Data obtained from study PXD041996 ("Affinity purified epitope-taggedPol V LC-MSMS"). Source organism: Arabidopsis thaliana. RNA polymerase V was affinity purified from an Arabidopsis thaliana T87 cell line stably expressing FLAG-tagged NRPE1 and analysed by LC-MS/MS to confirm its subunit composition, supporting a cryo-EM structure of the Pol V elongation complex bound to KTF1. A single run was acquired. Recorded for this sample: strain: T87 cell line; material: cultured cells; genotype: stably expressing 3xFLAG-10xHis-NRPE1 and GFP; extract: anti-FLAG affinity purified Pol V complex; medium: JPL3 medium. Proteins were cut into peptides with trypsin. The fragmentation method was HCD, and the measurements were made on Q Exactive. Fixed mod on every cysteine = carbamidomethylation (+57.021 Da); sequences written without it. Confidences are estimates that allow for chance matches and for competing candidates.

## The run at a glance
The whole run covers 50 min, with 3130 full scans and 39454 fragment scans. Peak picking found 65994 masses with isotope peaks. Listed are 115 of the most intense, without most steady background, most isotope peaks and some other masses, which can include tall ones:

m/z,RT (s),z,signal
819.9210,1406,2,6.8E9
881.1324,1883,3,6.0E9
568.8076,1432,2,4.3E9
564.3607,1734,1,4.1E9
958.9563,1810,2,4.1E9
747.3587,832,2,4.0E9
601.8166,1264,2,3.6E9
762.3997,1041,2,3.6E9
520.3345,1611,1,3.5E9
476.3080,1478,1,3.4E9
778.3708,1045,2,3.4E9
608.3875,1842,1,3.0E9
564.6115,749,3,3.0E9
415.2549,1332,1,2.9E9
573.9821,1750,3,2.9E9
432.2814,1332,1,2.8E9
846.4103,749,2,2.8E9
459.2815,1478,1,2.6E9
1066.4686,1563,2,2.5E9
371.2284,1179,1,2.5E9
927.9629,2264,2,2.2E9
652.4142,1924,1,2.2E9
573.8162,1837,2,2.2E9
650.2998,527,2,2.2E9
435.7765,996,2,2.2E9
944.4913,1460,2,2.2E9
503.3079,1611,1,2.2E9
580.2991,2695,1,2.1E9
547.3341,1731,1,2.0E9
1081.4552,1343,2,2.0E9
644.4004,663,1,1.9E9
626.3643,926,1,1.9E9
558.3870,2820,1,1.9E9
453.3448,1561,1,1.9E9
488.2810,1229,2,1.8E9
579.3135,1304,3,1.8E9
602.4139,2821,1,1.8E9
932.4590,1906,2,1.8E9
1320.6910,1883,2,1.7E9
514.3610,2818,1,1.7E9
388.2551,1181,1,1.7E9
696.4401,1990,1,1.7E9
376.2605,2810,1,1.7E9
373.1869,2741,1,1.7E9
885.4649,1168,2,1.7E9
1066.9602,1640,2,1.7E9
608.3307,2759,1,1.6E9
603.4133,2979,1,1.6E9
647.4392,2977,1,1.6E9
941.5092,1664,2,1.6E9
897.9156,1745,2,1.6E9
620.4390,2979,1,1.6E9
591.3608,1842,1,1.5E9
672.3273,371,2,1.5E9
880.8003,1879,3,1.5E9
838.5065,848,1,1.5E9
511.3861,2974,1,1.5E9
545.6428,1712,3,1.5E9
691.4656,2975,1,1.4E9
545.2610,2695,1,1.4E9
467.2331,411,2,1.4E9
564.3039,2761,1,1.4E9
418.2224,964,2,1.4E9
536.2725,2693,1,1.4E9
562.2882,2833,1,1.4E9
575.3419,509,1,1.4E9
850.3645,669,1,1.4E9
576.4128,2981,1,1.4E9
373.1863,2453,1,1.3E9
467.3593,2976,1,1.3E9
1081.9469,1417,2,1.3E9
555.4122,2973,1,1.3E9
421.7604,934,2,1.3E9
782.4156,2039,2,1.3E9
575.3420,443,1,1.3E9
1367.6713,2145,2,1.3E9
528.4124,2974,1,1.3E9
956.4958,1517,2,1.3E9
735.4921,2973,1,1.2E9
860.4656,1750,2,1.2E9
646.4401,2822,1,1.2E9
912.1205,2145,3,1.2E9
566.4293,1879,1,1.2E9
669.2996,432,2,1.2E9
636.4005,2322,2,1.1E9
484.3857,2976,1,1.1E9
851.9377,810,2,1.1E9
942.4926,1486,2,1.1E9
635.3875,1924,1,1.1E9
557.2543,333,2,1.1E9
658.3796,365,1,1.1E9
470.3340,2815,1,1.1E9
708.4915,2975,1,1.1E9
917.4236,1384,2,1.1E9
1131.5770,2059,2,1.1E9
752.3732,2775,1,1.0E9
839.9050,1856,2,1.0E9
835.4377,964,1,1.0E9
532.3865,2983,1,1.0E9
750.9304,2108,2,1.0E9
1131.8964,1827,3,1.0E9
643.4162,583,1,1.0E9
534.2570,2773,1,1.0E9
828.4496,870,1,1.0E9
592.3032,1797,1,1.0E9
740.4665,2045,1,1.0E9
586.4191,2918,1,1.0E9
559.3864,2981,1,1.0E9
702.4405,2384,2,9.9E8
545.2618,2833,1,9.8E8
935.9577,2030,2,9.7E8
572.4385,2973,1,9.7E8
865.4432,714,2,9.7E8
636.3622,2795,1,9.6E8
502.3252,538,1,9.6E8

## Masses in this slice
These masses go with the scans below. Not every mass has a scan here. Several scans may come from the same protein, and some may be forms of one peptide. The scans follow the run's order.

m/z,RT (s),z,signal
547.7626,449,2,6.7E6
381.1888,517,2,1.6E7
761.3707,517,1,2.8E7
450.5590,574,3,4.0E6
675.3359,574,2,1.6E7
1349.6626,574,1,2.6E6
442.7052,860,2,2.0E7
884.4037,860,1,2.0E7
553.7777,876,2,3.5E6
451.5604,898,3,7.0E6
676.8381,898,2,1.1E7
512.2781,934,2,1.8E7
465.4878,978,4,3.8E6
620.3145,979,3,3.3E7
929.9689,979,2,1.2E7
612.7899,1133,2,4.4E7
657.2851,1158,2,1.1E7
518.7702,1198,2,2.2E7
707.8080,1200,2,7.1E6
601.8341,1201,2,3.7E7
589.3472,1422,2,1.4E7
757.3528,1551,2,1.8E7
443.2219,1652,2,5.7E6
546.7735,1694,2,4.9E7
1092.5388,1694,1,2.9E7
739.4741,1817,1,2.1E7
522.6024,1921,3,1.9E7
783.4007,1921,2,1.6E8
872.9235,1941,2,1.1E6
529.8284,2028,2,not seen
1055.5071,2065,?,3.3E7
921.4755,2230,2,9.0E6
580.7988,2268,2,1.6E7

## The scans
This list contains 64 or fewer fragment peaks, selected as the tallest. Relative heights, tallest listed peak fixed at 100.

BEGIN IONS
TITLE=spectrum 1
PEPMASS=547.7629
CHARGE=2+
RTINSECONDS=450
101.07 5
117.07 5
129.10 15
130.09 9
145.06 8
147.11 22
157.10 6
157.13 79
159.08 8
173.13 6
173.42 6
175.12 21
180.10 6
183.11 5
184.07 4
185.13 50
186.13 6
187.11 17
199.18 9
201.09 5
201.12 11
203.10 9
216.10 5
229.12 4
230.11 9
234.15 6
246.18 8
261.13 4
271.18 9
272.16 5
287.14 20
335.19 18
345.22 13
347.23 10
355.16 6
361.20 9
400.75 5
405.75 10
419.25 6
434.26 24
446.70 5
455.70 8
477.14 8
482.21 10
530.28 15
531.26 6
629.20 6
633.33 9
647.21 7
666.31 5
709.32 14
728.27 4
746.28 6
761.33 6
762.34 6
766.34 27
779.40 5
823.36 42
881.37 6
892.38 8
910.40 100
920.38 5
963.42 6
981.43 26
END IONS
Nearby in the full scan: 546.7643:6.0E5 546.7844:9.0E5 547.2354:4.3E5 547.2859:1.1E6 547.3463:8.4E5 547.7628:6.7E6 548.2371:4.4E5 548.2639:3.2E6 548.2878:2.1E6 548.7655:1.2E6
Ion assignments: 147.11 = y1 +K, 246.18 = y2 +V, 347.23 = y3 +T, 434.26 = y4 +S, 709.32 = y6 +CD, 355.16 = y6^2, 766.34 = y7 +G, 823.36 = y8 +G, 910.40 = y9 +S, 455.70 = y9^2, 981.43 = y10 +A, 185.13 = b2 +LA, 272.16 = b3 +S, 129.10 = y1-H2O, 130.09 = y1-NH3, 892.38 = y9-H2O, 446.70 = y9-H2O^2, 963.42 = y10-H2O, 482.21 = y10-H2O^2, 157.13 = a2, 117.07 = int SG-CO, 145.06 = int SG, 159.08 = int AS, 173.13 = int TV-CO, 183.11 = int TV-H2O, 201.12 = int TV, 216.10 = int ASG
Putative peptide: LASGGCDSTVK
Assignment confidence: 99%
Could also be: nothing close
Protein: Protein transport protein SEC13 homolog A (SEC13A, Q9SRI1)

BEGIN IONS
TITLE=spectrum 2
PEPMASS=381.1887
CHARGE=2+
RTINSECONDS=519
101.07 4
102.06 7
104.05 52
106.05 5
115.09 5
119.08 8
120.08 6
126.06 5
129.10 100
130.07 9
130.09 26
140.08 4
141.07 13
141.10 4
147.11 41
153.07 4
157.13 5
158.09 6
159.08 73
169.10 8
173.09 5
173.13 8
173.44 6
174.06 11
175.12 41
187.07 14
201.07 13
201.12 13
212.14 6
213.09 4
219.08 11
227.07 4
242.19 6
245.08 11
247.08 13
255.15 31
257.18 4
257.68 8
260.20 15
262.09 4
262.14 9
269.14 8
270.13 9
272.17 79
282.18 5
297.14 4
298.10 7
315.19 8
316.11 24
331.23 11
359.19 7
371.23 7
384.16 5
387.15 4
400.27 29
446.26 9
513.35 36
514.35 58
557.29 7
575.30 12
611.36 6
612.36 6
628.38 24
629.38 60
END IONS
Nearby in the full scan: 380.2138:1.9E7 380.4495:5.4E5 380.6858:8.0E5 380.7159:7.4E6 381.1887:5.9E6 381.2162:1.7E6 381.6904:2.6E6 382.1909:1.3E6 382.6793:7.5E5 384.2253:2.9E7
Ion assignments: 147.11 = y1 +K, 260.20 = y2 +I, 331.23 = y3 +A, 446.26 = y4 +D, 575.30 = y5 +E, 187.07 = b2 +DA, 316.11 = b3 +E, 129.10 = y1-H2O, 130.09 = y1-NH3, 242.19 = y2-H2O, 557.29 = y5-H2O, 298.10 = b3-H2O, 159.08 = a2, 387.15 = int AEDA, 102.06 = imm. E
Putative peptide: DAEDAIK
Assignment confidence: 98%
Could also be: nothing close
Protein: Serine/arginine-rich splicing factor SR34A (SR34A, A2RVS6)

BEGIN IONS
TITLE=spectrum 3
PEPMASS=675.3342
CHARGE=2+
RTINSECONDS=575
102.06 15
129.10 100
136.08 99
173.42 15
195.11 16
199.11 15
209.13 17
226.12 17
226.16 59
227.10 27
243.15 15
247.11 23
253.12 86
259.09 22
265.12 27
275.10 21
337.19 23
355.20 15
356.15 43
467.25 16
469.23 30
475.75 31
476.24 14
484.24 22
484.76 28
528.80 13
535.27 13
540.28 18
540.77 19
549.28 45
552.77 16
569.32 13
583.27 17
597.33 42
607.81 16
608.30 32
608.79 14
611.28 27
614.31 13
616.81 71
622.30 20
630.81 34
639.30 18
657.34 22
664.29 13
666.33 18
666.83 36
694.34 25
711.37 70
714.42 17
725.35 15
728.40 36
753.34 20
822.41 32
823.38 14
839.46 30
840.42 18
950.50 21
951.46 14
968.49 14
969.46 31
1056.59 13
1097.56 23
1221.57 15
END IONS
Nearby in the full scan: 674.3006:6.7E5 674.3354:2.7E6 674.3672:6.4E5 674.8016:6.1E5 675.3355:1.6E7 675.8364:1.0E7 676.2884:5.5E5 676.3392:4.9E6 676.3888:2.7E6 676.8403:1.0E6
Ion assignments: 253.12 = y2 +YA, 639.30 = y5 +KEE, 753.34 = y6 +N, 1221.57 = y10, 611.28 = y10^2, 226.16 = b2 +KP, 355.20 = b3 +E, 484.24 = b4 +E, 597.33 = b5 +I, 711.37 = b6 +N, 839.46 = b7 +K, 484.76 = b8^2 +E, 1097.56 = b9 +E, 549.28 = b9^2, 630.81 = b10^2 +Y, 209.13 = b2-NH3, 337.19 = b3-H2O, 694.34 = b6-NH3, 950.50 = b8-H2O, 475.75 = b8-H2O^2, 476.24 = b8-NH3^2, 540.28 = b9-H2O^2, 540.77 = b9-NH3^2, 622.30 = b10-NH3^2, 666.33 = precursor-H2O^2, 666.83 = precursor-NH3^2, 199.11 = int PE-CO, 227.10 = int PE, 243.15 = int NK, 259.09 = int EE, 356.15 = int PEE, 469.23 = int PEEI, 583.27 = int PEEIN, 102.06 = imm. E, 136.08 = imm. Y
Putative peptide: KPEEINKEEYA
Assignment confidence: 99%
Could also be: nothing close
Protein: Heat shock protein 90-2 (HSP90-2, P55737) (or a close relative)

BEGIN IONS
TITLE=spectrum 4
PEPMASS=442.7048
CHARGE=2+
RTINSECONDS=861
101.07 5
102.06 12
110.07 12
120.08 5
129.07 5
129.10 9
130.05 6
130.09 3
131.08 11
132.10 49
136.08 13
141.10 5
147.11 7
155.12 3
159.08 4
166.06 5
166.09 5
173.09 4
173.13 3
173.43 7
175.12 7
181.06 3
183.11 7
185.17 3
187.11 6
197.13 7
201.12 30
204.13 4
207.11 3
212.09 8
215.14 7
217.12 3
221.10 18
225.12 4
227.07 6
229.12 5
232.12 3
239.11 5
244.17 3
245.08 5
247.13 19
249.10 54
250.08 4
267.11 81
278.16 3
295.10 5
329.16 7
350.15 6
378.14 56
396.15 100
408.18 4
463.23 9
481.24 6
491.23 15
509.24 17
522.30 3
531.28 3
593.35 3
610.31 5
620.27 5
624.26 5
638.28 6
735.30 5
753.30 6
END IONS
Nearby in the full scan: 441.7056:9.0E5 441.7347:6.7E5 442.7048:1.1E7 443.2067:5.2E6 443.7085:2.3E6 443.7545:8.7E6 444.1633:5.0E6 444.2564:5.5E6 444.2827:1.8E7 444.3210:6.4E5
Ion assignments: 132.10 = y1 +I, 247.13 = y2 +D, 267.11 = b2 +EH, 396.15 = b3 +E, 509.24 = b4 +I, 638.28 = b5 +E, 753.30 = b6 +D, 229.12 = y2-H2O, 249.10 = b2-H2O, 378.14 = b3-H2O, 491.23 = b4-H2O, 620.27 = b5-H2O, 735.30 = b6-H2O, 102.06 = a1, 239.11 = a2, 481.24 = a4, 227.07 = int ED-H2O, 245.08 = int ED, 110.07 = imm. H
Putative peptide: EHEIEDI
Assignment confidence: 98%
Could also be: nothing close
Protein: Serine/arginine-rich splicing factor SR34A (SR34A, A2RVS6)

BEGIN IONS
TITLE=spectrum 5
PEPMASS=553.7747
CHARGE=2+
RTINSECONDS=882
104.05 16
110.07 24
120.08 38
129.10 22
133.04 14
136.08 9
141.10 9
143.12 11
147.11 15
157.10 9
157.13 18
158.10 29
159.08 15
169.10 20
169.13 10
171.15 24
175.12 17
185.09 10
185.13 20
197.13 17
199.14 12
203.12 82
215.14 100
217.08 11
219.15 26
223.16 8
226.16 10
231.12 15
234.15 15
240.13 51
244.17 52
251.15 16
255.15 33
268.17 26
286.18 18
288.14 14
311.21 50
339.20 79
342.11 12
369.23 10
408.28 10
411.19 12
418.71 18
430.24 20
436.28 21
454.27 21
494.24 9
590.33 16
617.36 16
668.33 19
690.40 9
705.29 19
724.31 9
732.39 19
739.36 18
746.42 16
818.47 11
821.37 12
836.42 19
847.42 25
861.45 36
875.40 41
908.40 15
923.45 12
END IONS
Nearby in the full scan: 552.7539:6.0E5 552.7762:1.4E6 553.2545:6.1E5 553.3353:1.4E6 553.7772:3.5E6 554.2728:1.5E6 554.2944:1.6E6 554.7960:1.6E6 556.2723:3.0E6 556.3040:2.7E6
Ion assignments: 175.12 = y1 +R, 617.36 = y5, 732.39 = y6 +D, 847.42 = y7 +D, 159.08 = b2 +TG, 494.24 = y9-H2O^2
Putative peptide: TGTDDSELLR
Assignment confidence: 85%
Could also be: nothing close
Protein: SPX domain-containing protein 2 (SPX2, O48781)

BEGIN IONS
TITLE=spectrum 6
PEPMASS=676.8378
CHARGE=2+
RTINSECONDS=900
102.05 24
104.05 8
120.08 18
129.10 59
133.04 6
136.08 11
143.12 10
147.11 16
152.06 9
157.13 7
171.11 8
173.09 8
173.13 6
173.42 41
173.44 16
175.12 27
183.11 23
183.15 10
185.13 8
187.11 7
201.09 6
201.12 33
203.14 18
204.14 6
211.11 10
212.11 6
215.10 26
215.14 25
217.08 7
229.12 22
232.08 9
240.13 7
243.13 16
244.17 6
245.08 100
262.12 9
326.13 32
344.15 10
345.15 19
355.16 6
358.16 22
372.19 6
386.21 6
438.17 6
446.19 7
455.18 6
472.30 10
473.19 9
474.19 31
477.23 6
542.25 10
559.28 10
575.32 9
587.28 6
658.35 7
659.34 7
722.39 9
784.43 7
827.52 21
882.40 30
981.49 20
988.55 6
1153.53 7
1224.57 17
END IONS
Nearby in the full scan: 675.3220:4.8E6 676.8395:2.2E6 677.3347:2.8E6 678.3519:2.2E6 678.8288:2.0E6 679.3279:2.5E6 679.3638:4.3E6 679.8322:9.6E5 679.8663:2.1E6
Ion assignments: 175.12 = y1 +R, 575.32 = y5, 722.39 = y6 +F, 882.40 = y7 +C, 981.49 = y8 +V, 1153.53 = y10 +GD, 1224.57 = y11 +A, 372.19 = b4, 183.11 = b2-NH3, 240.13 = b3-NH3, 355.16 = b4-NH3, 102.05 = imm. E, 120.08 = imm. F, 133.04 = imm. C(cam)
Putative peptide: KAGDVCFAEVTR
Assignment confidence: 99%
Could also be: nothing close
Protein: Serine/arginine-rich splicing factor SR34A (SR34A, A2RVS6)

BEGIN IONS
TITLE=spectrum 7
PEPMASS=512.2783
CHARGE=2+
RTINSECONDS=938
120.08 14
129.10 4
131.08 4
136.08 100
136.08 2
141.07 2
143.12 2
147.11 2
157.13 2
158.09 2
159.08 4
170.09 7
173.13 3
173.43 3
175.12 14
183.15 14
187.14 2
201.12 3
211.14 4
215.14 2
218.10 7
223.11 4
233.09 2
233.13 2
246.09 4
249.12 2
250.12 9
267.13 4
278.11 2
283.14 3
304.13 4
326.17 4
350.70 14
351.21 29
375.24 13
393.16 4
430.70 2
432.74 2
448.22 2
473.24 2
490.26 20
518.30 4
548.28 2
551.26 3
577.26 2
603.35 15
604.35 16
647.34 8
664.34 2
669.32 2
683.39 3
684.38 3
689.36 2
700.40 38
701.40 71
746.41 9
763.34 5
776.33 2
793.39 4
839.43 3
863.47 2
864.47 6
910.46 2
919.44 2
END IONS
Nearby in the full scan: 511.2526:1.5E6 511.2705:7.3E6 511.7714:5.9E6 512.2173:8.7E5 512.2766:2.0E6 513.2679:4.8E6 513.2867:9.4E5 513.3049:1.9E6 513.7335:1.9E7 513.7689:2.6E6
Ion assignments: 175.12 = y1 +R, 669.32 = y5, 839.43 = y7 +GL, 910.46 = y8 +A, 518.30 = b5, 158.09 = y1-NH3, 157.13 = a2, 136.08 = imm. Y
Putative peptide: LAGLYTETR
Assignment confidence: 98%
Could also be: nothing close
Protein: NAD(P)-binding Rossmann-fold superfamily protein (EMB2799, Q8VZB1)

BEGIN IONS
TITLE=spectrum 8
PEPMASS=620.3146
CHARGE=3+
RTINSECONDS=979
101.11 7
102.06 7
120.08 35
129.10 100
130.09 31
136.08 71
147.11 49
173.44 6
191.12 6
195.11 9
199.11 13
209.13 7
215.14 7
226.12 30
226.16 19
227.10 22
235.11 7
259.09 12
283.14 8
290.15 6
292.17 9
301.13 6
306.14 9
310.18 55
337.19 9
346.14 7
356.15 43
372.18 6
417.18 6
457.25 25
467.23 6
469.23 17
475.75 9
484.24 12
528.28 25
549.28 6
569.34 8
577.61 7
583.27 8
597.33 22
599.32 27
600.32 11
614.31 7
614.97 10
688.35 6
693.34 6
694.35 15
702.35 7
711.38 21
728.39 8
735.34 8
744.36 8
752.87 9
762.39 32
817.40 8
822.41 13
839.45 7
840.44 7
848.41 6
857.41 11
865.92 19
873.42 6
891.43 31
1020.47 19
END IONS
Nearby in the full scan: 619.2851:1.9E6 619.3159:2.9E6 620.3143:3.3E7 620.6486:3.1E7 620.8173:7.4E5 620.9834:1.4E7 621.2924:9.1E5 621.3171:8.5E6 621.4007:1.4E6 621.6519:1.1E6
Relative to scan 3, the neutral mass is about 509.27 Da heavier. Shared peaks include scan 3's b2, b4, b5 and b9^2. Shifted by that mass, divided by the ion's charge: that scan's y2 to 762.39 (y6 here), y10^2 to 865.92 (y14^2 here).
Ion assignments: 147.11 = y1 +K, 310.18 = y2 +Y, 457.25 = y3 +F, 528.28 = y4 +A, 599.32 = y5 +A, 762.39 = y6 +Y, 891.43 = y7 +E, 1020.47 = y8 +E, 688.35 = y11^2 +INK, 752.87 = y12^2 +E, 817.40 = y13^2 +E, 865.92 = y14^2 +P, 577.61 = y14^3, 226.16 = b2 +KP, 484.24 = b4 +EE, 597.33 = b5 +I, 549.28 = b9^2, 129.10 = y1-H2O, 130.09 = y1-NH3, 292.17 = y2-H2O, 873.42 = y7-H2O, 744.36 = y12-NH3^2, 857.41 = y14-NH3^2, 209.13 = b2-NH3, 337.19 = b3-H2O, 694.35 = b6-NH3, 475.75 = b8-H2O^2, 101.11 = a1, 614.31 = precursor-H2O^3, 199.11 = int PE-CO, 227.10 = int PE, 235.11 = int YA, 259.09 = int EE, 290.15 = int AAF, 306.14 = int YAA, 356.15 = int PEE, 469.23 = int PEEI, 583.27 = int PEEIN, 102.06 = imm. E, 120.08 = imm. F, 136.08 = imm. Y
Putative peptide: KPEEINKEEYAAFYK
Assignment confidence: 99%
Could also be: nothing close
Protein: Heat shock protein 90-2 (HSP90-2, P55737) (or a close relative)

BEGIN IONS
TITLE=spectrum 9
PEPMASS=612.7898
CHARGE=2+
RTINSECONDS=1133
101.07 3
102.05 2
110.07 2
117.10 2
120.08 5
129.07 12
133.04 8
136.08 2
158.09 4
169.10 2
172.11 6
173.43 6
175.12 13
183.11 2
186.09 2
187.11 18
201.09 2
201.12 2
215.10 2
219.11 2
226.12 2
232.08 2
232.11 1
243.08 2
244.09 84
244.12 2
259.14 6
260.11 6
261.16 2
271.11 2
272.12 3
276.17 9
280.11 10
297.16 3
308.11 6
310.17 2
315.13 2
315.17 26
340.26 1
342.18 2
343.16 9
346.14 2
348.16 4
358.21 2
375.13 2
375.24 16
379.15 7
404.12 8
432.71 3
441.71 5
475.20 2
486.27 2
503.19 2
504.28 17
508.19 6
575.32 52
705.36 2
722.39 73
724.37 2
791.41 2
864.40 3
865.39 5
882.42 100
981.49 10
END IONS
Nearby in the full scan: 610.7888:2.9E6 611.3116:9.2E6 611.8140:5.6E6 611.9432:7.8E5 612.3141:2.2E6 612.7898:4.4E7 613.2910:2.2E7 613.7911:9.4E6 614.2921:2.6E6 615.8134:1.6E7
Compared with scan 6, the neutral mass is about 128.10 Da lighter. Shared peaks include scan 6's y1, y5, y6, y7 and y8. Shifted by that mass: that scan's b4 to 244.09 (b3 here).
Ion assignments: 175.12 = y1 +R, 276.17 = y2 +T, 375.24 = y3 +V, 504.28 = y4 +E, 575.32 = y5 +A, 722.39 = y6 +F, 882.42 = y7 +C, 441.71 = y7^2, 981.49 = y8 +V, 129.07 = b2 +AG, 244.09 = b3 +D, 343.16 = b4 +V, 503.19 = b5 +C, 158.09 = y1-NH3, 259.14 = y2-NH3, 358.21 = y3-NH3, 486.27 = y4-H2O, 705.36 = y6-NH3, 865.39 = y7-NH3, 432.71 = y7-H2O^2, 101.07 = a2, 315.17 = a4, 475.20 = a5, 183.11 = int VT-H2O, 187.11 = int DV-CO, 201.09 = int AE, 201.12 = int VT, 215.10 = int DV, 219.11 = int FA, 232.11 = int VC-CO, 260.11 = int VC, 272.12 = int GDV, 280.11 = int CF-CO, 308.11 = int CF, 348.16 = int FAE, 375.13 = int DVC, 379.15 = int CFA, 508.19 = int CFAE, 102.05 = imm. E, 120.08 = imm. F, 133.04 = imm. C(cam)
Putative peptide: AGDVCFAEVTR
Assignment confidence: 99%
Could also be: nothing close
Protein: Serine/arginine-rich splicing factor SR34A (SR34A, A2RVS6)

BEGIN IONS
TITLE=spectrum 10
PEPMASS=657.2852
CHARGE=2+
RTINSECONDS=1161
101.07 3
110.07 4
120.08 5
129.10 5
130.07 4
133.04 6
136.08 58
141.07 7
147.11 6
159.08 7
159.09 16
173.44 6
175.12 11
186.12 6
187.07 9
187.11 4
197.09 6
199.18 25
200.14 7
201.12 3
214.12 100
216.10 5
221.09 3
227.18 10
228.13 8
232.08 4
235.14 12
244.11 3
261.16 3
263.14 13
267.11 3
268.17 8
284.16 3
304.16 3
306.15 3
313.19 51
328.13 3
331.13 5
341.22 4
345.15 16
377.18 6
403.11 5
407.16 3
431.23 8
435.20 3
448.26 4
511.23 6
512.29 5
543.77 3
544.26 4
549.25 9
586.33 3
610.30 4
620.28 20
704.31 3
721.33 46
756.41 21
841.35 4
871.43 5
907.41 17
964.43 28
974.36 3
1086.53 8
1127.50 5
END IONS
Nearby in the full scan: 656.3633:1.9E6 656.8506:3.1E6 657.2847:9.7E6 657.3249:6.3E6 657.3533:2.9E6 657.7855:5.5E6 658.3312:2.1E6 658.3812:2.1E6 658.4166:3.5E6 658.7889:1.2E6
Ion assignments: 175.12 = y1 +R, 304.16 = y2 +E, 435.20 = y3 +M, 549.25 = y4 +N, 620.28 = y5 +A, 721.33 = y6 +T, 907.41 = y7 +W, 964.43 = y8 +G, 1127.50 = y9 +Y, 187.07 = b2 +GE, 704.31 = y6-NH3, 159.08 = a2, 136.08 = imm. Y, 159.09 = imm. W
Putative peptide: GEYGWTANMER
Assignment confidence: 99%
Could also be: nothing close
Protein: Heat shock protein 90-2 (HSP90-2, P55737) (or a close relative)

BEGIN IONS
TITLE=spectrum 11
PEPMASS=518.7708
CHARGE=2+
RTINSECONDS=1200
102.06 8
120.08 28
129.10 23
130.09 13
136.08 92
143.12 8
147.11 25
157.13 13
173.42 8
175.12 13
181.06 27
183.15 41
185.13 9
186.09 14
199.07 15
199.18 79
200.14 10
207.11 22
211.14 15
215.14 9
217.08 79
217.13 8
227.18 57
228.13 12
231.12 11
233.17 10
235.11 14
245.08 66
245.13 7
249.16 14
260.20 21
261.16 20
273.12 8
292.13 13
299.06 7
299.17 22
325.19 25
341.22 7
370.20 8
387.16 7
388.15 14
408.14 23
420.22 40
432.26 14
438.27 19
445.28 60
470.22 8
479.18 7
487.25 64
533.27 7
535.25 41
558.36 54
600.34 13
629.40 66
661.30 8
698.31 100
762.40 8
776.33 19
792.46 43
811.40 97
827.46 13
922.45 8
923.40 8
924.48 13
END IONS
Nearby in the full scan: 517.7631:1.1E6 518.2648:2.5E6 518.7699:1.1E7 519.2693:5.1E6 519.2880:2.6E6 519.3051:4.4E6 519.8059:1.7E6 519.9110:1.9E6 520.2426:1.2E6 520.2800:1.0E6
Ion assignments: 147.11 = y1 +K, 260.20 = y2 +L, 445.28 = y4 +GQ, 558.36 = y5 +I, 629.40 = y6 +A, 792.46 = y7 +Y, 245.08 = b2 +DE, 408.14 = b3 +Y, 479.18 = b4 +A, 129.10 = y1-H2O, 130.09 = y1-NH3, 217.08 = a2, 299.17 = int IGQ, 102.06 = imm. E, 136.08 = imm. Y
Putative peptide: DEYAIGQLK
Assignment confidence: 99%
Could also be: nothing close
Protein: Heat shock protein 90-2 (HSP90-2, P55737) (or a close relative)

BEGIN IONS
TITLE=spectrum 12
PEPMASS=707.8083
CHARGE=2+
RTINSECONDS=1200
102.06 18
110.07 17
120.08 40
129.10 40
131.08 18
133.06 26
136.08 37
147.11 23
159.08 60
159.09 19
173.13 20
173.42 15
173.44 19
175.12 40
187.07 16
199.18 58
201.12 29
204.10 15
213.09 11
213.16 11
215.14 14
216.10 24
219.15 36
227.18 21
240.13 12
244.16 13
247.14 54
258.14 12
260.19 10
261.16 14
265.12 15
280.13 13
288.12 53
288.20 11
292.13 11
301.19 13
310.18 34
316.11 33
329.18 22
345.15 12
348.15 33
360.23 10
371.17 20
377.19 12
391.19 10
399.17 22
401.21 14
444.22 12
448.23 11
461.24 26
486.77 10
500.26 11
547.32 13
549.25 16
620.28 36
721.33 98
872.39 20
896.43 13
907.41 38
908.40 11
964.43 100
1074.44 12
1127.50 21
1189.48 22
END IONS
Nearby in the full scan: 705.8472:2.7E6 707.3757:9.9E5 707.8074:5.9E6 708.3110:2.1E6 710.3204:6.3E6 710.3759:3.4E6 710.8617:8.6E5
Relative to scan 10, this peptide measures about 101.05 Da heavier. Recurring here: scan 10's y1, y4, y5, y6, y7, y8 and y9. Shifted by that mass: scan 10's b2 to 288.12 (b3 here).
Ion assignments: 175.12 = y1 +R, 549.25 = y4 +NME, 620.28 = y5 +A, 721.33 = y6 +T, 907.41 = y7 +W, 964.43 = y8 +G, 1127.50 = y9 +Y, 159.08 = b2 +TG, 288.12 = b3 +E, 131.08 = a2, 102.06 = imm. E, 136.08 = imm. Y, 159.09 = imm. W
Putative peptide: TGEYGWTANMER
Assignment confidence: 99%
Could also be: nothing close
Protein: Heat shock protein 90-2 (HSP90-2, P55737) (or a close relative)

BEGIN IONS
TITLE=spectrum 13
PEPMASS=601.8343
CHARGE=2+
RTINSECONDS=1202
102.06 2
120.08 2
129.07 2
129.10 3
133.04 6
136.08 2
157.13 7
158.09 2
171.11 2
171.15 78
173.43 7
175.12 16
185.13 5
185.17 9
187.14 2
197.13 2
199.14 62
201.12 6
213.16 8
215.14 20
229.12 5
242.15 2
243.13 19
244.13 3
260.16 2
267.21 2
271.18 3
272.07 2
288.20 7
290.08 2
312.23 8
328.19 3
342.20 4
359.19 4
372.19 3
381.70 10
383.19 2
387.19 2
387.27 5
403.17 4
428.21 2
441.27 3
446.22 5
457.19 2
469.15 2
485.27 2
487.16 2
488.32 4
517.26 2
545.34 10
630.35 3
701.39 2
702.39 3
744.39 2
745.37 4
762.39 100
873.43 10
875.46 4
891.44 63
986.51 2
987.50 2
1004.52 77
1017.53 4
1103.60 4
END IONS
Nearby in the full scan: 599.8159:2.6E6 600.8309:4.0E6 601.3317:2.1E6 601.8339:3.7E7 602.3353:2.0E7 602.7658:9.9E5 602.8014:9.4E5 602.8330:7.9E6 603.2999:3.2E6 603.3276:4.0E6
Ion assignments: 175.12 = y1 +R, 288.20 = y2 +L, 387.27 = y3 +V, 488.32 = y4 +T, 545.34 = y5 +G, 762.39 = y7 +CG, 381.70 = y7^2, 891.44 = y8 +E, 446.22 = y8^2, 1004.52 = y9 +L, 1103.60 = y10 +V, 199.14 = b2 +VV, 312.23 = b3 +L, 441.27 = b4 +E, 158.09 = y1-NH3, 271.18 = y2-NH3, 744.39 = y7-H2O, 745.37 = y7-NH3, 873.43 = y8-H2O, 986.51 = y9-H2O, 987.50 = y9-NH3, 171.15 = a2, 185.17 = int VL-CO, 201.12 = int TV, 213.16 = int VL, 215.14 = int LE-CO, 243.13 = int LE, 272.07 = int EC-H2O, 290.08 = int EC, 342.20 = int VLE, 403.17 = int LEC, 102.06 = imm. E, 133.04 = imm. C(cam)
Putative peptide: VVLECGGTVLR
Assignment confidence: 99%
Could also be: nothing close
Protein: NAD(P)-binding Rossmann-fold superfamily protein (EMB2799, Q8VZB1)

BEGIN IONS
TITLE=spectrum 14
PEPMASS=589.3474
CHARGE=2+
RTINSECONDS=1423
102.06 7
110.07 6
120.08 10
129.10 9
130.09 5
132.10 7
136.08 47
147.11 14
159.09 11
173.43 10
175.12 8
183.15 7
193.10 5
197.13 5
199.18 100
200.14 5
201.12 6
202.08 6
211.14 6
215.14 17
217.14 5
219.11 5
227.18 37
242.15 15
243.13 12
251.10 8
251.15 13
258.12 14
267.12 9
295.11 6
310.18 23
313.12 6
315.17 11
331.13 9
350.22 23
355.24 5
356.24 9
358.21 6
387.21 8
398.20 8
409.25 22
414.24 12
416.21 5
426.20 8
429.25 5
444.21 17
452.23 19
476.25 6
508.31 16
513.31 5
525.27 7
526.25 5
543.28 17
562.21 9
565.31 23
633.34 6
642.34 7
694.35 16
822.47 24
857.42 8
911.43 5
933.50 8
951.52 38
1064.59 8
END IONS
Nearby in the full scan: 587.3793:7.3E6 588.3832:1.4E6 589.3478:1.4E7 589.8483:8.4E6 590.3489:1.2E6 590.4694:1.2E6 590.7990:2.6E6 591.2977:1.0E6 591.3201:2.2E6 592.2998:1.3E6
Ion assignments: 147.11 = y1 +K, 310.18 = y2 +Y, 409.25 = y3 +V, 508.31 = y4 +V, 822.47 = y7 +SNI, 951.52 = y8 +E, 1064.59 = y9 +L, 227.18 = b2 +LL, 129.10 = y1-H2O, 130.09 = y1-NH3, 199.18 = a2, 202.08 = int SN, 313.12 = int ESN-H2O, 315.17 = int SNI, 331.13 = int ESN, 414.24 = int SNIV, 444.21 = int LESN, 102.06 = imm. E, 136.08 = imm. Y
Putative peptide: LLESNIVVYK
Assignment confidence: 99%
Could also be: nothing close
Protein: Coatomer subunit zeta-3 (At4g08520, Q8H1F4)

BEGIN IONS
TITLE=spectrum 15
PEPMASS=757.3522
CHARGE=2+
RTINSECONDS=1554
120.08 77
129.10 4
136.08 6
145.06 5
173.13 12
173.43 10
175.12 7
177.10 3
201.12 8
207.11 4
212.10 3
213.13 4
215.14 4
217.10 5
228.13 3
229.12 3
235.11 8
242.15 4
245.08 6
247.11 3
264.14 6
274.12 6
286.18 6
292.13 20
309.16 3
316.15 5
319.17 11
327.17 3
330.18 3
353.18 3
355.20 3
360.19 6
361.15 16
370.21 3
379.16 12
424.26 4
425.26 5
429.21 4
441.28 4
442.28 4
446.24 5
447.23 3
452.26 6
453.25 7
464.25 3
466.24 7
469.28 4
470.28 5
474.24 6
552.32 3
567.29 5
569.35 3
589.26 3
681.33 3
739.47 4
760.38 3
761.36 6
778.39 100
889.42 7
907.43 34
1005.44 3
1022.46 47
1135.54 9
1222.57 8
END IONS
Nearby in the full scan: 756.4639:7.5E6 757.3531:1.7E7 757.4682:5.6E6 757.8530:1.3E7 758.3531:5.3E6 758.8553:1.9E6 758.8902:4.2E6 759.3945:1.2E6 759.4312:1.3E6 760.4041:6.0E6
Ion assignments: 175.12 = y1 +R, 319.17 = y3 +GS, 466.24 = y4 +F, 567.29 = y5 +T, 681.33 = y6 +N, 778.39 = y7 +P, 907.43 = y8 +E, 1022.46 = y9 +D, 1135.54 = y10 +L, 1222.57 = y11 +S, 145.06 = b2 +SG, 292.13 = b3 +F, 379.16 = b4 +S, 760.38 = y7-H2O, 761.36 = y7-NH3, 889.42 = y8-H2O, 1005.44 = y9-NH3, 274.12 = b3-H2O, 361.15 = b4-H2O, 474.24 = b5-H2O, 589.26 = b6-H2O, 264.14 = a3, 173.13 = int SL-CO, 201.12 = int SL, 207.11 = int FS-CO, 212.10 = int PN, 229.12 = int LD, 235.11 = int FS, 245.08 = int DE, 316.15 = int SLD, 120.08 = imm. F
Putative peptide: SGFSLDEPNTFGSR
Assignment confidence: 99%
Could also be: nothing close
Protein: Heat shock protein 90-2 (HSP90-2, P55737) (or a close relative)

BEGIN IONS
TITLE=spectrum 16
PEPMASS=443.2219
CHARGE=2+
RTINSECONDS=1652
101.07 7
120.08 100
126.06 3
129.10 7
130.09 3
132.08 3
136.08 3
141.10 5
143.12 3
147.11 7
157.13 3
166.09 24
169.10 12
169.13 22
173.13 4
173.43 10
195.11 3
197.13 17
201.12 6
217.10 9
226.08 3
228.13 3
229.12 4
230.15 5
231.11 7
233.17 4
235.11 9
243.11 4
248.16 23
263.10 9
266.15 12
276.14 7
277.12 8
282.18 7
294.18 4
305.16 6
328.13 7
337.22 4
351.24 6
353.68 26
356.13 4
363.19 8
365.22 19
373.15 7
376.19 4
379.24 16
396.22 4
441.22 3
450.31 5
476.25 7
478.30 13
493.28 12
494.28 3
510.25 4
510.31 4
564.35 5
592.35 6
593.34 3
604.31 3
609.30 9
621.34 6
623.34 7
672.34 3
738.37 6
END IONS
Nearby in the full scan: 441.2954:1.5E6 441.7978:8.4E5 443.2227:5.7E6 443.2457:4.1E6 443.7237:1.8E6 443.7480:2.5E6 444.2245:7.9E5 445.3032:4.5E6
Ion assignments: 147.11 = y1 +K, 248.16 = y2 +T, 363.19 = y3 +D, 510.25 = y4 +F, 623.34 = y5 +L, 738.37 = y6 +D, 263.10 = b2 +FD, 376.19 = b3 +L, 129.10 = y1-H2O, 130.09 = y1-NH3, 230.15 = y2-H2O, 235.11 = a2, 120.08 = imm. F
Putative peptide: FDLFDTK
Assignment confidence: 99%
Could also be: nothing close
Protein: Heat shock protein 90-2 (HSP90-2, P55737) (or a close relative)

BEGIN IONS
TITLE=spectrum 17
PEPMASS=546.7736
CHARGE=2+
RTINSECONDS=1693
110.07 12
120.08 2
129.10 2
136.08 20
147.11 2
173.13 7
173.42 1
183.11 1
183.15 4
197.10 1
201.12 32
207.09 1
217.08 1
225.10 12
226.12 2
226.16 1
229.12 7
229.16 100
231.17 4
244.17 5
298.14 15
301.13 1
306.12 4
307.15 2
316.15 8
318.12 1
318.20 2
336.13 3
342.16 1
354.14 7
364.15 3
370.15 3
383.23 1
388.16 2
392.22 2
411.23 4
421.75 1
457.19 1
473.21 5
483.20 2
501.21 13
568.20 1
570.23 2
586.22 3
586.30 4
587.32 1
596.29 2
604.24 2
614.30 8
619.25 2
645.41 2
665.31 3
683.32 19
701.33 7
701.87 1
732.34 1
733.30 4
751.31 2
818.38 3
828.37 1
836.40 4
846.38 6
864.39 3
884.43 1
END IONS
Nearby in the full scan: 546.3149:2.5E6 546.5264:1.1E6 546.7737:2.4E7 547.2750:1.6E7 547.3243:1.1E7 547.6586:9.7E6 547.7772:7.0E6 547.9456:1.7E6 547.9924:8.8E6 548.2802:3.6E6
Ion assignments: 229.16 = y2 +PI, 392.22 = y3 +Y, 225.10 = b2 +HS, 354.14 = b3 +E, 501.21 = b4 +F, 614.30 = b5 +I, 701.33 = b6 +S, 864.39 = b7 +Y, 207.09 = b2-H2O, 336.13 = b3-H2O, 483.20 = b4-H2O, 596.29 = b5-H2O, 683.32 = b6-H2O, 342.16 = b6-H2O^2, 846.38 = b7-H2O, 197.10 = a2, 473.21 = a4, 586.30 = a5, 836.40 = a7, 173.13 = int IS-CO, 183.11 = int IS-H2O, 201.12 = int IS, 217.08 = int SE, 364.15 = int SEF, 110.07 = imm. H, 120.08 = imm. F, 136.08 = imm. Y
Putative peptide: HSEFISYPI
Assignment confidence: 99%
Could also be: nothing close
Protein: Heat shock protein 90-2 (HSP90-2, P55737) (or a close relative)

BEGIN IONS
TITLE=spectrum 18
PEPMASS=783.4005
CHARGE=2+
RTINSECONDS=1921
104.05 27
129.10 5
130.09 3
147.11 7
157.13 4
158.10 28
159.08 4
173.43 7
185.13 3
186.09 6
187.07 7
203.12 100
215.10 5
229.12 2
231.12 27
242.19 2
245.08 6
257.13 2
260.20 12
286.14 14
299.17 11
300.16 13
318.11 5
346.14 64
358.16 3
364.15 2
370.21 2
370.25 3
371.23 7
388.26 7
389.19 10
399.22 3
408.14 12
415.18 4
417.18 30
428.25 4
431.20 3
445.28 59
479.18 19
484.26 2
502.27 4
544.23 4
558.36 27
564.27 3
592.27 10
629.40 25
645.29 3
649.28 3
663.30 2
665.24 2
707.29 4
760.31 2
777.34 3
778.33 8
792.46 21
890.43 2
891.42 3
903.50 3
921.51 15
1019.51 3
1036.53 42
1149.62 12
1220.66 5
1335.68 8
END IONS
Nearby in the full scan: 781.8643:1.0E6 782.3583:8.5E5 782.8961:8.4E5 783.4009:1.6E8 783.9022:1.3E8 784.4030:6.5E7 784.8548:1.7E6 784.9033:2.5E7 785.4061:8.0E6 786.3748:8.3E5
Against scan 11, this peptide measures about 529.26 Da heavier. The peaks in common include scan 11's y1, y2, y4, y5, y6 and y7.
Ion assignments: 147.11 = y1 +K, 260.20 = y2 +L, 388.26 = y3 +Q, 445.28 = y4 +G, 558.36 = y5 +I, 629.40 = y6 +A, 792.46 = y7 +Y, 921.51 = y8 +E, 1036.53 = y9 +D, 1149.62 = y10 +I, 1220.66 = y11 +A, 1335.68 = y12 +D, 231.12 = b2 +MV, 346.14 = b3 +D, 417.18 = b4 +A, 645.29 = b6 +ID, 129.10 = y1-H2O, 130.09 = y1-NH3, 242.19 = y2-H2O, 371.23 = y3-NH3, 428.25 = y4-NH3, 903.50 = y8-H2O, 1019.51 = y9-NH3, 203.12 = a2, 389.19 = a4, 157.13 = int AI-CO, 159.08 = int DA-CO, 185.13 = int AI, 186.09 = int GQ, 187.07 = int DA, 215.10 = int VD, 229.12 = int ID, 245.08 = int DE, 286.14 = int VDA, 299.17 = int IGQ, 300.16 = int DAI, 358.16 = int IDE, 364.15 = int EYA, 370.21 = int AIGQ, 399.22 = int VDAI, 408.14 = int DEY, 415.18 = int DAID, 479.18 = int DEYA, 104.05 = imm. M
Putative peptide: MVDAIDEYAIGQLK
Assignment confidence: 99%
Could also be: nothing close
Protein: Heat shock protein 90-2 (HSP90-2, P55737) (or a close relative)

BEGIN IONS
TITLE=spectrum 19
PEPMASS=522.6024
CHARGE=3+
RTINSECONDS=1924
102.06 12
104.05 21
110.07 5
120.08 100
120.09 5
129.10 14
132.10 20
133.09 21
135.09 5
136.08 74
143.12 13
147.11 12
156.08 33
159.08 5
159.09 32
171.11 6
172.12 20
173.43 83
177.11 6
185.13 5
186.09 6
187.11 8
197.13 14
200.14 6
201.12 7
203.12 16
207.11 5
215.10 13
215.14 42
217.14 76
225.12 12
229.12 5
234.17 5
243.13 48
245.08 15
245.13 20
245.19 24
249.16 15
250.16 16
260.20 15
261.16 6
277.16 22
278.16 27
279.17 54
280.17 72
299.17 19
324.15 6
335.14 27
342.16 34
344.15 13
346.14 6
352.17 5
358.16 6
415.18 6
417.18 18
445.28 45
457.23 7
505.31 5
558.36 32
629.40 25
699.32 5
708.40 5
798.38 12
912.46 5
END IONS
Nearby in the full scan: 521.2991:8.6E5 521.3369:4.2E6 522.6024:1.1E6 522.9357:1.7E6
The same neutral mass as scan 18, at another charge and at about the same time. Recurring here: scan 18's b3, b4, y1, y2, y4, y5 and y6.
Ion assignments: 147.11 = y1 +K, 260.20 = y2 +L, 445.28 = y4 +GQ, 558.36 = y5 +I, 629.40 = y6 +A, 346.14 = b3 +MVD, 417.18 = b4 +A, 129.10 = y1-H2O, 203.12 = a2, 102.06 = imm. E, 104.05 = imm. M, 136.08 = imm. Y
Putative peptide: MVDAIDEYAIGQLK
Assignment confidence: 95%
Could also be: nothing close
Protein: Heat shock protein 90-2 (HSP90-2, P55737) (or a close relative)

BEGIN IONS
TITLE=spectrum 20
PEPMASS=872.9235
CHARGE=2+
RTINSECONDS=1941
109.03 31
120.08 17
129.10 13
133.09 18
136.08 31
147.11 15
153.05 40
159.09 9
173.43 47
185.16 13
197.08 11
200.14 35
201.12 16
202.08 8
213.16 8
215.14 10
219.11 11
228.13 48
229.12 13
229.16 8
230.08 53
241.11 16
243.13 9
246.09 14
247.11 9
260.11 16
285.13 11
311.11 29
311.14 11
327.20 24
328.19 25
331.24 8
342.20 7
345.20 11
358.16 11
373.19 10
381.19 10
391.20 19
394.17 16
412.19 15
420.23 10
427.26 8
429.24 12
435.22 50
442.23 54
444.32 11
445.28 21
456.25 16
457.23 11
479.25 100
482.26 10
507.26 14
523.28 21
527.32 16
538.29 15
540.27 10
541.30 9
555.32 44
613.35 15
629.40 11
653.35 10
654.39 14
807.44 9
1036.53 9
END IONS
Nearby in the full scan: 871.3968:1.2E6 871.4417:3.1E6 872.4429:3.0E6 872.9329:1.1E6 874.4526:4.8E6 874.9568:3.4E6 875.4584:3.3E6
Ion assignments: 147.11 = y1 +K, 445.28 = y4 +GQL, 629.40 = y6 +AI, 1036.53 = y9 +DEY, 311.11 = b2 +YM[Oxidation], 129.10 = y1-H2O, 247.11 = b2-CH4SO, 136.08 = imm. Y
Putative peptide: YM[Oxidation]VDAIDEYAIGQLK
Assignment confidence: 30%
Could also be: nothing close
Protein: Heat shock protein 90-2 (HSP90-2, P55737) (or a close relative), if the peptide is right

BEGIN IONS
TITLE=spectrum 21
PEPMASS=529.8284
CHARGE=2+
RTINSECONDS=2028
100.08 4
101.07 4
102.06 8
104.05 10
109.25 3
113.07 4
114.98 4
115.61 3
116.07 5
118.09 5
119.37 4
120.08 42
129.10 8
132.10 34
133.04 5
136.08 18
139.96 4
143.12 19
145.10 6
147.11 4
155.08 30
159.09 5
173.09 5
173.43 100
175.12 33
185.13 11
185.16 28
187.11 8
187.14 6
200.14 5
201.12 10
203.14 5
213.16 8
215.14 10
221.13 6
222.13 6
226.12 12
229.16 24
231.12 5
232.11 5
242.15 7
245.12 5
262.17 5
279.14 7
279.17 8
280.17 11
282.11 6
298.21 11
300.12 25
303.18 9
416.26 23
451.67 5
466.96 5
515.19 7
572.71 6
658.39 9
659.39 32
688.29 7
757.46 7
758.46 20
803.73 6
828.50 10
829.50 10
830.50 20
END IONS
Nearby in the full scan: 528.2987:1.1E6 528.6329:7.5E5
Ion assignments: -
Putative peptide: none found

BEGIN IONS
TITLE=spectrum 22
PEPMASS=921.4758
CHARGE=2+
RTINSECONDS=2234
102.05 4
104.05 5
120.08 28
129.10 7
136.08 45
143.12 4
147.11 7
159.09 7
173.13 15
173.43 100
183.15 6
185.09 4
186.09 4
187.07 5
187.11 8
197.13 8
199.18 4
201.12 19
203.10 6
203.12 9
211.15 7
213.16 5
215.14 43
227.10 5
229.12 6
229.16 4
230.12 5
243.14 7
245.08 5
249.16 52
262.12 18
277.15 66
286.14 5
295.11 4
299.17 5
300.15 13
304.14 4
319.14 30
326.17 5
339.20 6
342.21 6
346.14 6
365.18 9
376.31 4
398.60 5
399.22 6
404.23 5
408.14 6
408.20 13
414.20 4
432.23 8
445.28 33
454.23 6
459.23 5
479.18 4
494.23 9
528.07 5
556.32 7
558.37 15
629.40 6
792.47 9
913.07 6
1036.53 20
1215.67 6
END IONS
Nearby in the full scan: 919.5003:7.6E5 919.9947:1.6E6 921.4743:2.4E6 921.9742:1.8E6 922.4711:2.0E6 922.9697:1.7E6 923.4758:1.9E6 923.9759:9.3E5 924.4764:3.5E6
Against scan 18, this peptide measures about 276.15 Da heavier. Shared peaks include scan 18's y1, y4, y5, y6, y7 and y9.
Ion assignments: 147.11 = y1 +K, 445.28 = y4 +GQL, 558.37 = y5 +I, 629.40 = y6 +A, 792.47 = y7 +Y, 1036.53 = y9 +DE, 277.15 = b2 +LY, 408.20 = b3 +M, 129.10 = y1-H2O, 249.16 = a2, 286.14 = int VDA, 299.17 = int IGQ, 300.15 = int DAI, 346.14 = int MVD, 399.22 = int VDAI, 408.14 = int DEY, 479.18 = int DEYA, 102.05 = imm. E, 104.05 = imm. M, 136.08 = imm. Y
Putative peptide: LYMVDAIDEYAIGQLK
Assignment confidence: 99%
Could also be: nothing close
Protein: Heat shock protein 90-2 (HSP90-2, P55737) (or a close relative)

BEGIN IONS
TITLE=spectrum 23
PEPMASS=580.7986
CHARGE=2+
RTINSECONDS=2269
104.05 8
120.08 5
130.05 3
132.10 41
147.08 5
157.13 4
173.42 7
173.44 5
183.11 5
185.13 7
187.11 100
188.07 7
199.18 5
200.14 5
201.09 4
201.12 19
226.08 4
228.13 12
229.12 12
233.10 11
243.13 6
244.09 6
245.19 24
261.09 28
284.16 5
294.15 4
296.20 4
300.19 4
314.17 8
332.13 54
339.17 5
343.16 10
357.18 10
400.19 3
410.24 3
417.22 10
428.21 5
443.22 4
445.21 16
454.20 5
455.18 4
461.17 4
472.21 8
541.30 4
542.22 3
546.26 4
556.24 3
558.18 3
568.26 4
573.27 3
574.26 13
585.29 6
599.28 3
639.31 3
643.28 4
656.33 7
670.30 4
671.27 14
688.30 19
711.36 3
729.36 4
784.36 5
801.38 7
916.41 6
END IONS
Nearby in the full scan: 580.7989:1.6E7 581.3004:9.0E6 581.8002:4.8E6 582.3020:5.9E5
Ion assignments: 132.10 = y1 +I, 245.19 = y2 +L, 261.09 = b2 +ME, 332.13 = b3 +A, 445.21 = b4 +L, 574.26 = b5 +E, 688.30 = b6 +N, 801.38 = b7 +L, 916.41 = b8 +D, 556.24 = b5-H2O, 671.27 = b6-NH3, 784.36 = b7-NH3, 233.10 = a2, 417.22 = a4, 546.26 = a5, 157.13 = int AL-CO, 185.13 = int AL, 200.14 = int NL-CO, 201.12 = int LD-CO, 226.08 = int EN-H2O, 228.13 = int NL, 229.12 = int LD, 243.13 = int LE, 244.09 = int EN, 314.17 = int EAL, 339.17 = int LEN-H2O, 343.16 = int NLD, 357.18 = int LEN, 443.22 = int EALE, 472.21 = int ENLD, 104.05 = imm. M
Putative peptide: MEALENLDLI
Assignment confidence: 99%
Could also be: nothing close
Protein: Coatomer subunit zeta-3 (At4g08520, Q8H1F4) (or a close relative)

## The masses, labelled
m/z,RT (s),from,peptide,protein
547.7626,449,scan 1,LASGGCDSTVK,SEC13A
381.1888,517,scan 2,DAEDAIK,SR34A
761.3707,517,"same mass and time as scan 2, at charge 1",DAEDAIK,SR34A
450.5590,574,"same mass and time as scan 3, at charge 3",KPEEINKEEYA,HSP90-2 (or a close relative)
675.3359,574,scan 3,KPEEINKEEYA,HSP90-2 (or a close relative)
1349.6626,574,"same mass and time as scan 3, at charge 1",KPEEINKEEYA,HSP90-2 (or a close relative)
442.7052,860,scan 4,EHEIEDI,SR34A
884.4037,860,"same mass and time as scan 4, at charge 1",EHEIEDI,SR34A
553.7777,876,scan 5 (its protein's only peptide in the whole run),TGTDDSELLR,SPX2 (rests on one peptide)
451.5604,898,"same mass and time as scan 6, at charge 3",KAGDVCFAEVTR,SR34A
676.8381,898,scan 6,KAGDVCFAEVTR,SR34A
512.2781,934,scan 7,LAGLYTETR,NAD(P)-binding Rossmann-fold superfamily protein (Q8VZB1)
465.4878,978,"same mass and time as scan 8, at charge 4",KPEEINKEEYAAFYK,HSP90-2 (or a close relative)
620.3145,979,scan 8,KPEEINKEEYAAFYK,HSP90-2 (or a close relative)
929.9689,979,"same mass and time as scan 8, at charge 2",KPEEINKEEYAAFYK,HSP90-2 (or a close relative)
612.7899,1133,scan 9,AGDVCFAEVTR,SR34A
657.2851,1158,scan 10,GEYGWTANMER,HSP90-2 (or a close relative)
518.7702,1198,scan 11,DEYAIGQLK,HSP90-2 (or a close relative)
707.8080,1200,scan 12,TGEYGWTANMER,HSP90-2 (or a close relative)
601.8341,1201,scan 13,VVLECGGTVLR,NAD(P)-binding Rossmann-fold superfamily protein (Q8VZB1)
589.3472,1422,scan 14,LLESNIVVYK,At4g08520
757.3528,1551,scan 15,SGFSLDEPNTFGSR,HSP90-2 (or a close relative)
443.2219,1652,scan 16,FDLFDTK,HSP90-2 (or a close relative)
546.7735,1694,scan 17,HSEFISYPI,HSP90-2 (or a close relative)
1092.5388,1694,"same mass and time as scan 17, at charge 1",HSEFISYPI,HSP90-2 (or a close relative)
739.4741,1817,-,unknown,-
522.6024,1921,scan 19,MVDAIDEYAIGQLK,HSP90-2 (or a close relative)
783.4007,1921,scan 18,MVDAIDEYAIGQLK,HSP90-2 (or a close relative)
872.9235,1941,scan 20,YM[Oxidation]VDAIDEYAIGQLK (only a guess),"HSP90-2 (or a close relative), if the peptide is right"
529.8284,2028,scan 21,unknown,-
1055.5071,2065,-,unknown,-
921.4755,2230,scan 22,LYMVDAIDEYAIGQLK,HSP90-2 (or a close relative)
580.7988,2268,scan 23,MEALENLDLI,At4g08520 (or a close relative)

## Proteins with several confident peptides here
- Scans 2, 4, 6 and 9: 4 peptides of Serine/arginine-rich splicing factor SR34A (SR34A, A2RVS6). These scans cover residues 20-26, 57-63 and 144-155 of its 300 residues.
- Scans 3, 8, 10, 11, 12, 15, 16, 17, 18, 19 and 22: 10 peptides of Heat shock protein 90-2 (HSP90-2, P55737). These scans cover residues 198-206, 271-285, 320-326, 490-505, 572-583 and 645-658 of its 699 residues. Each could also come from a close relative. Scan 20 may belong here too.
- Scans 7 and 13: 2 peptides of NAD(P)-binding Rossmann-fold superfamily protein (EMB2799, Q8VZB1). These scans cover residues 220-239 of its 351 residues.
- Scans 14 and 23: 2 peptides of Coatomer subunit zeta-3 (At4g08520, Q8H1F4). These scans cover residues 63-72 and 114-123 of its 181 residues. 1 of the peptides could also come from a close relative.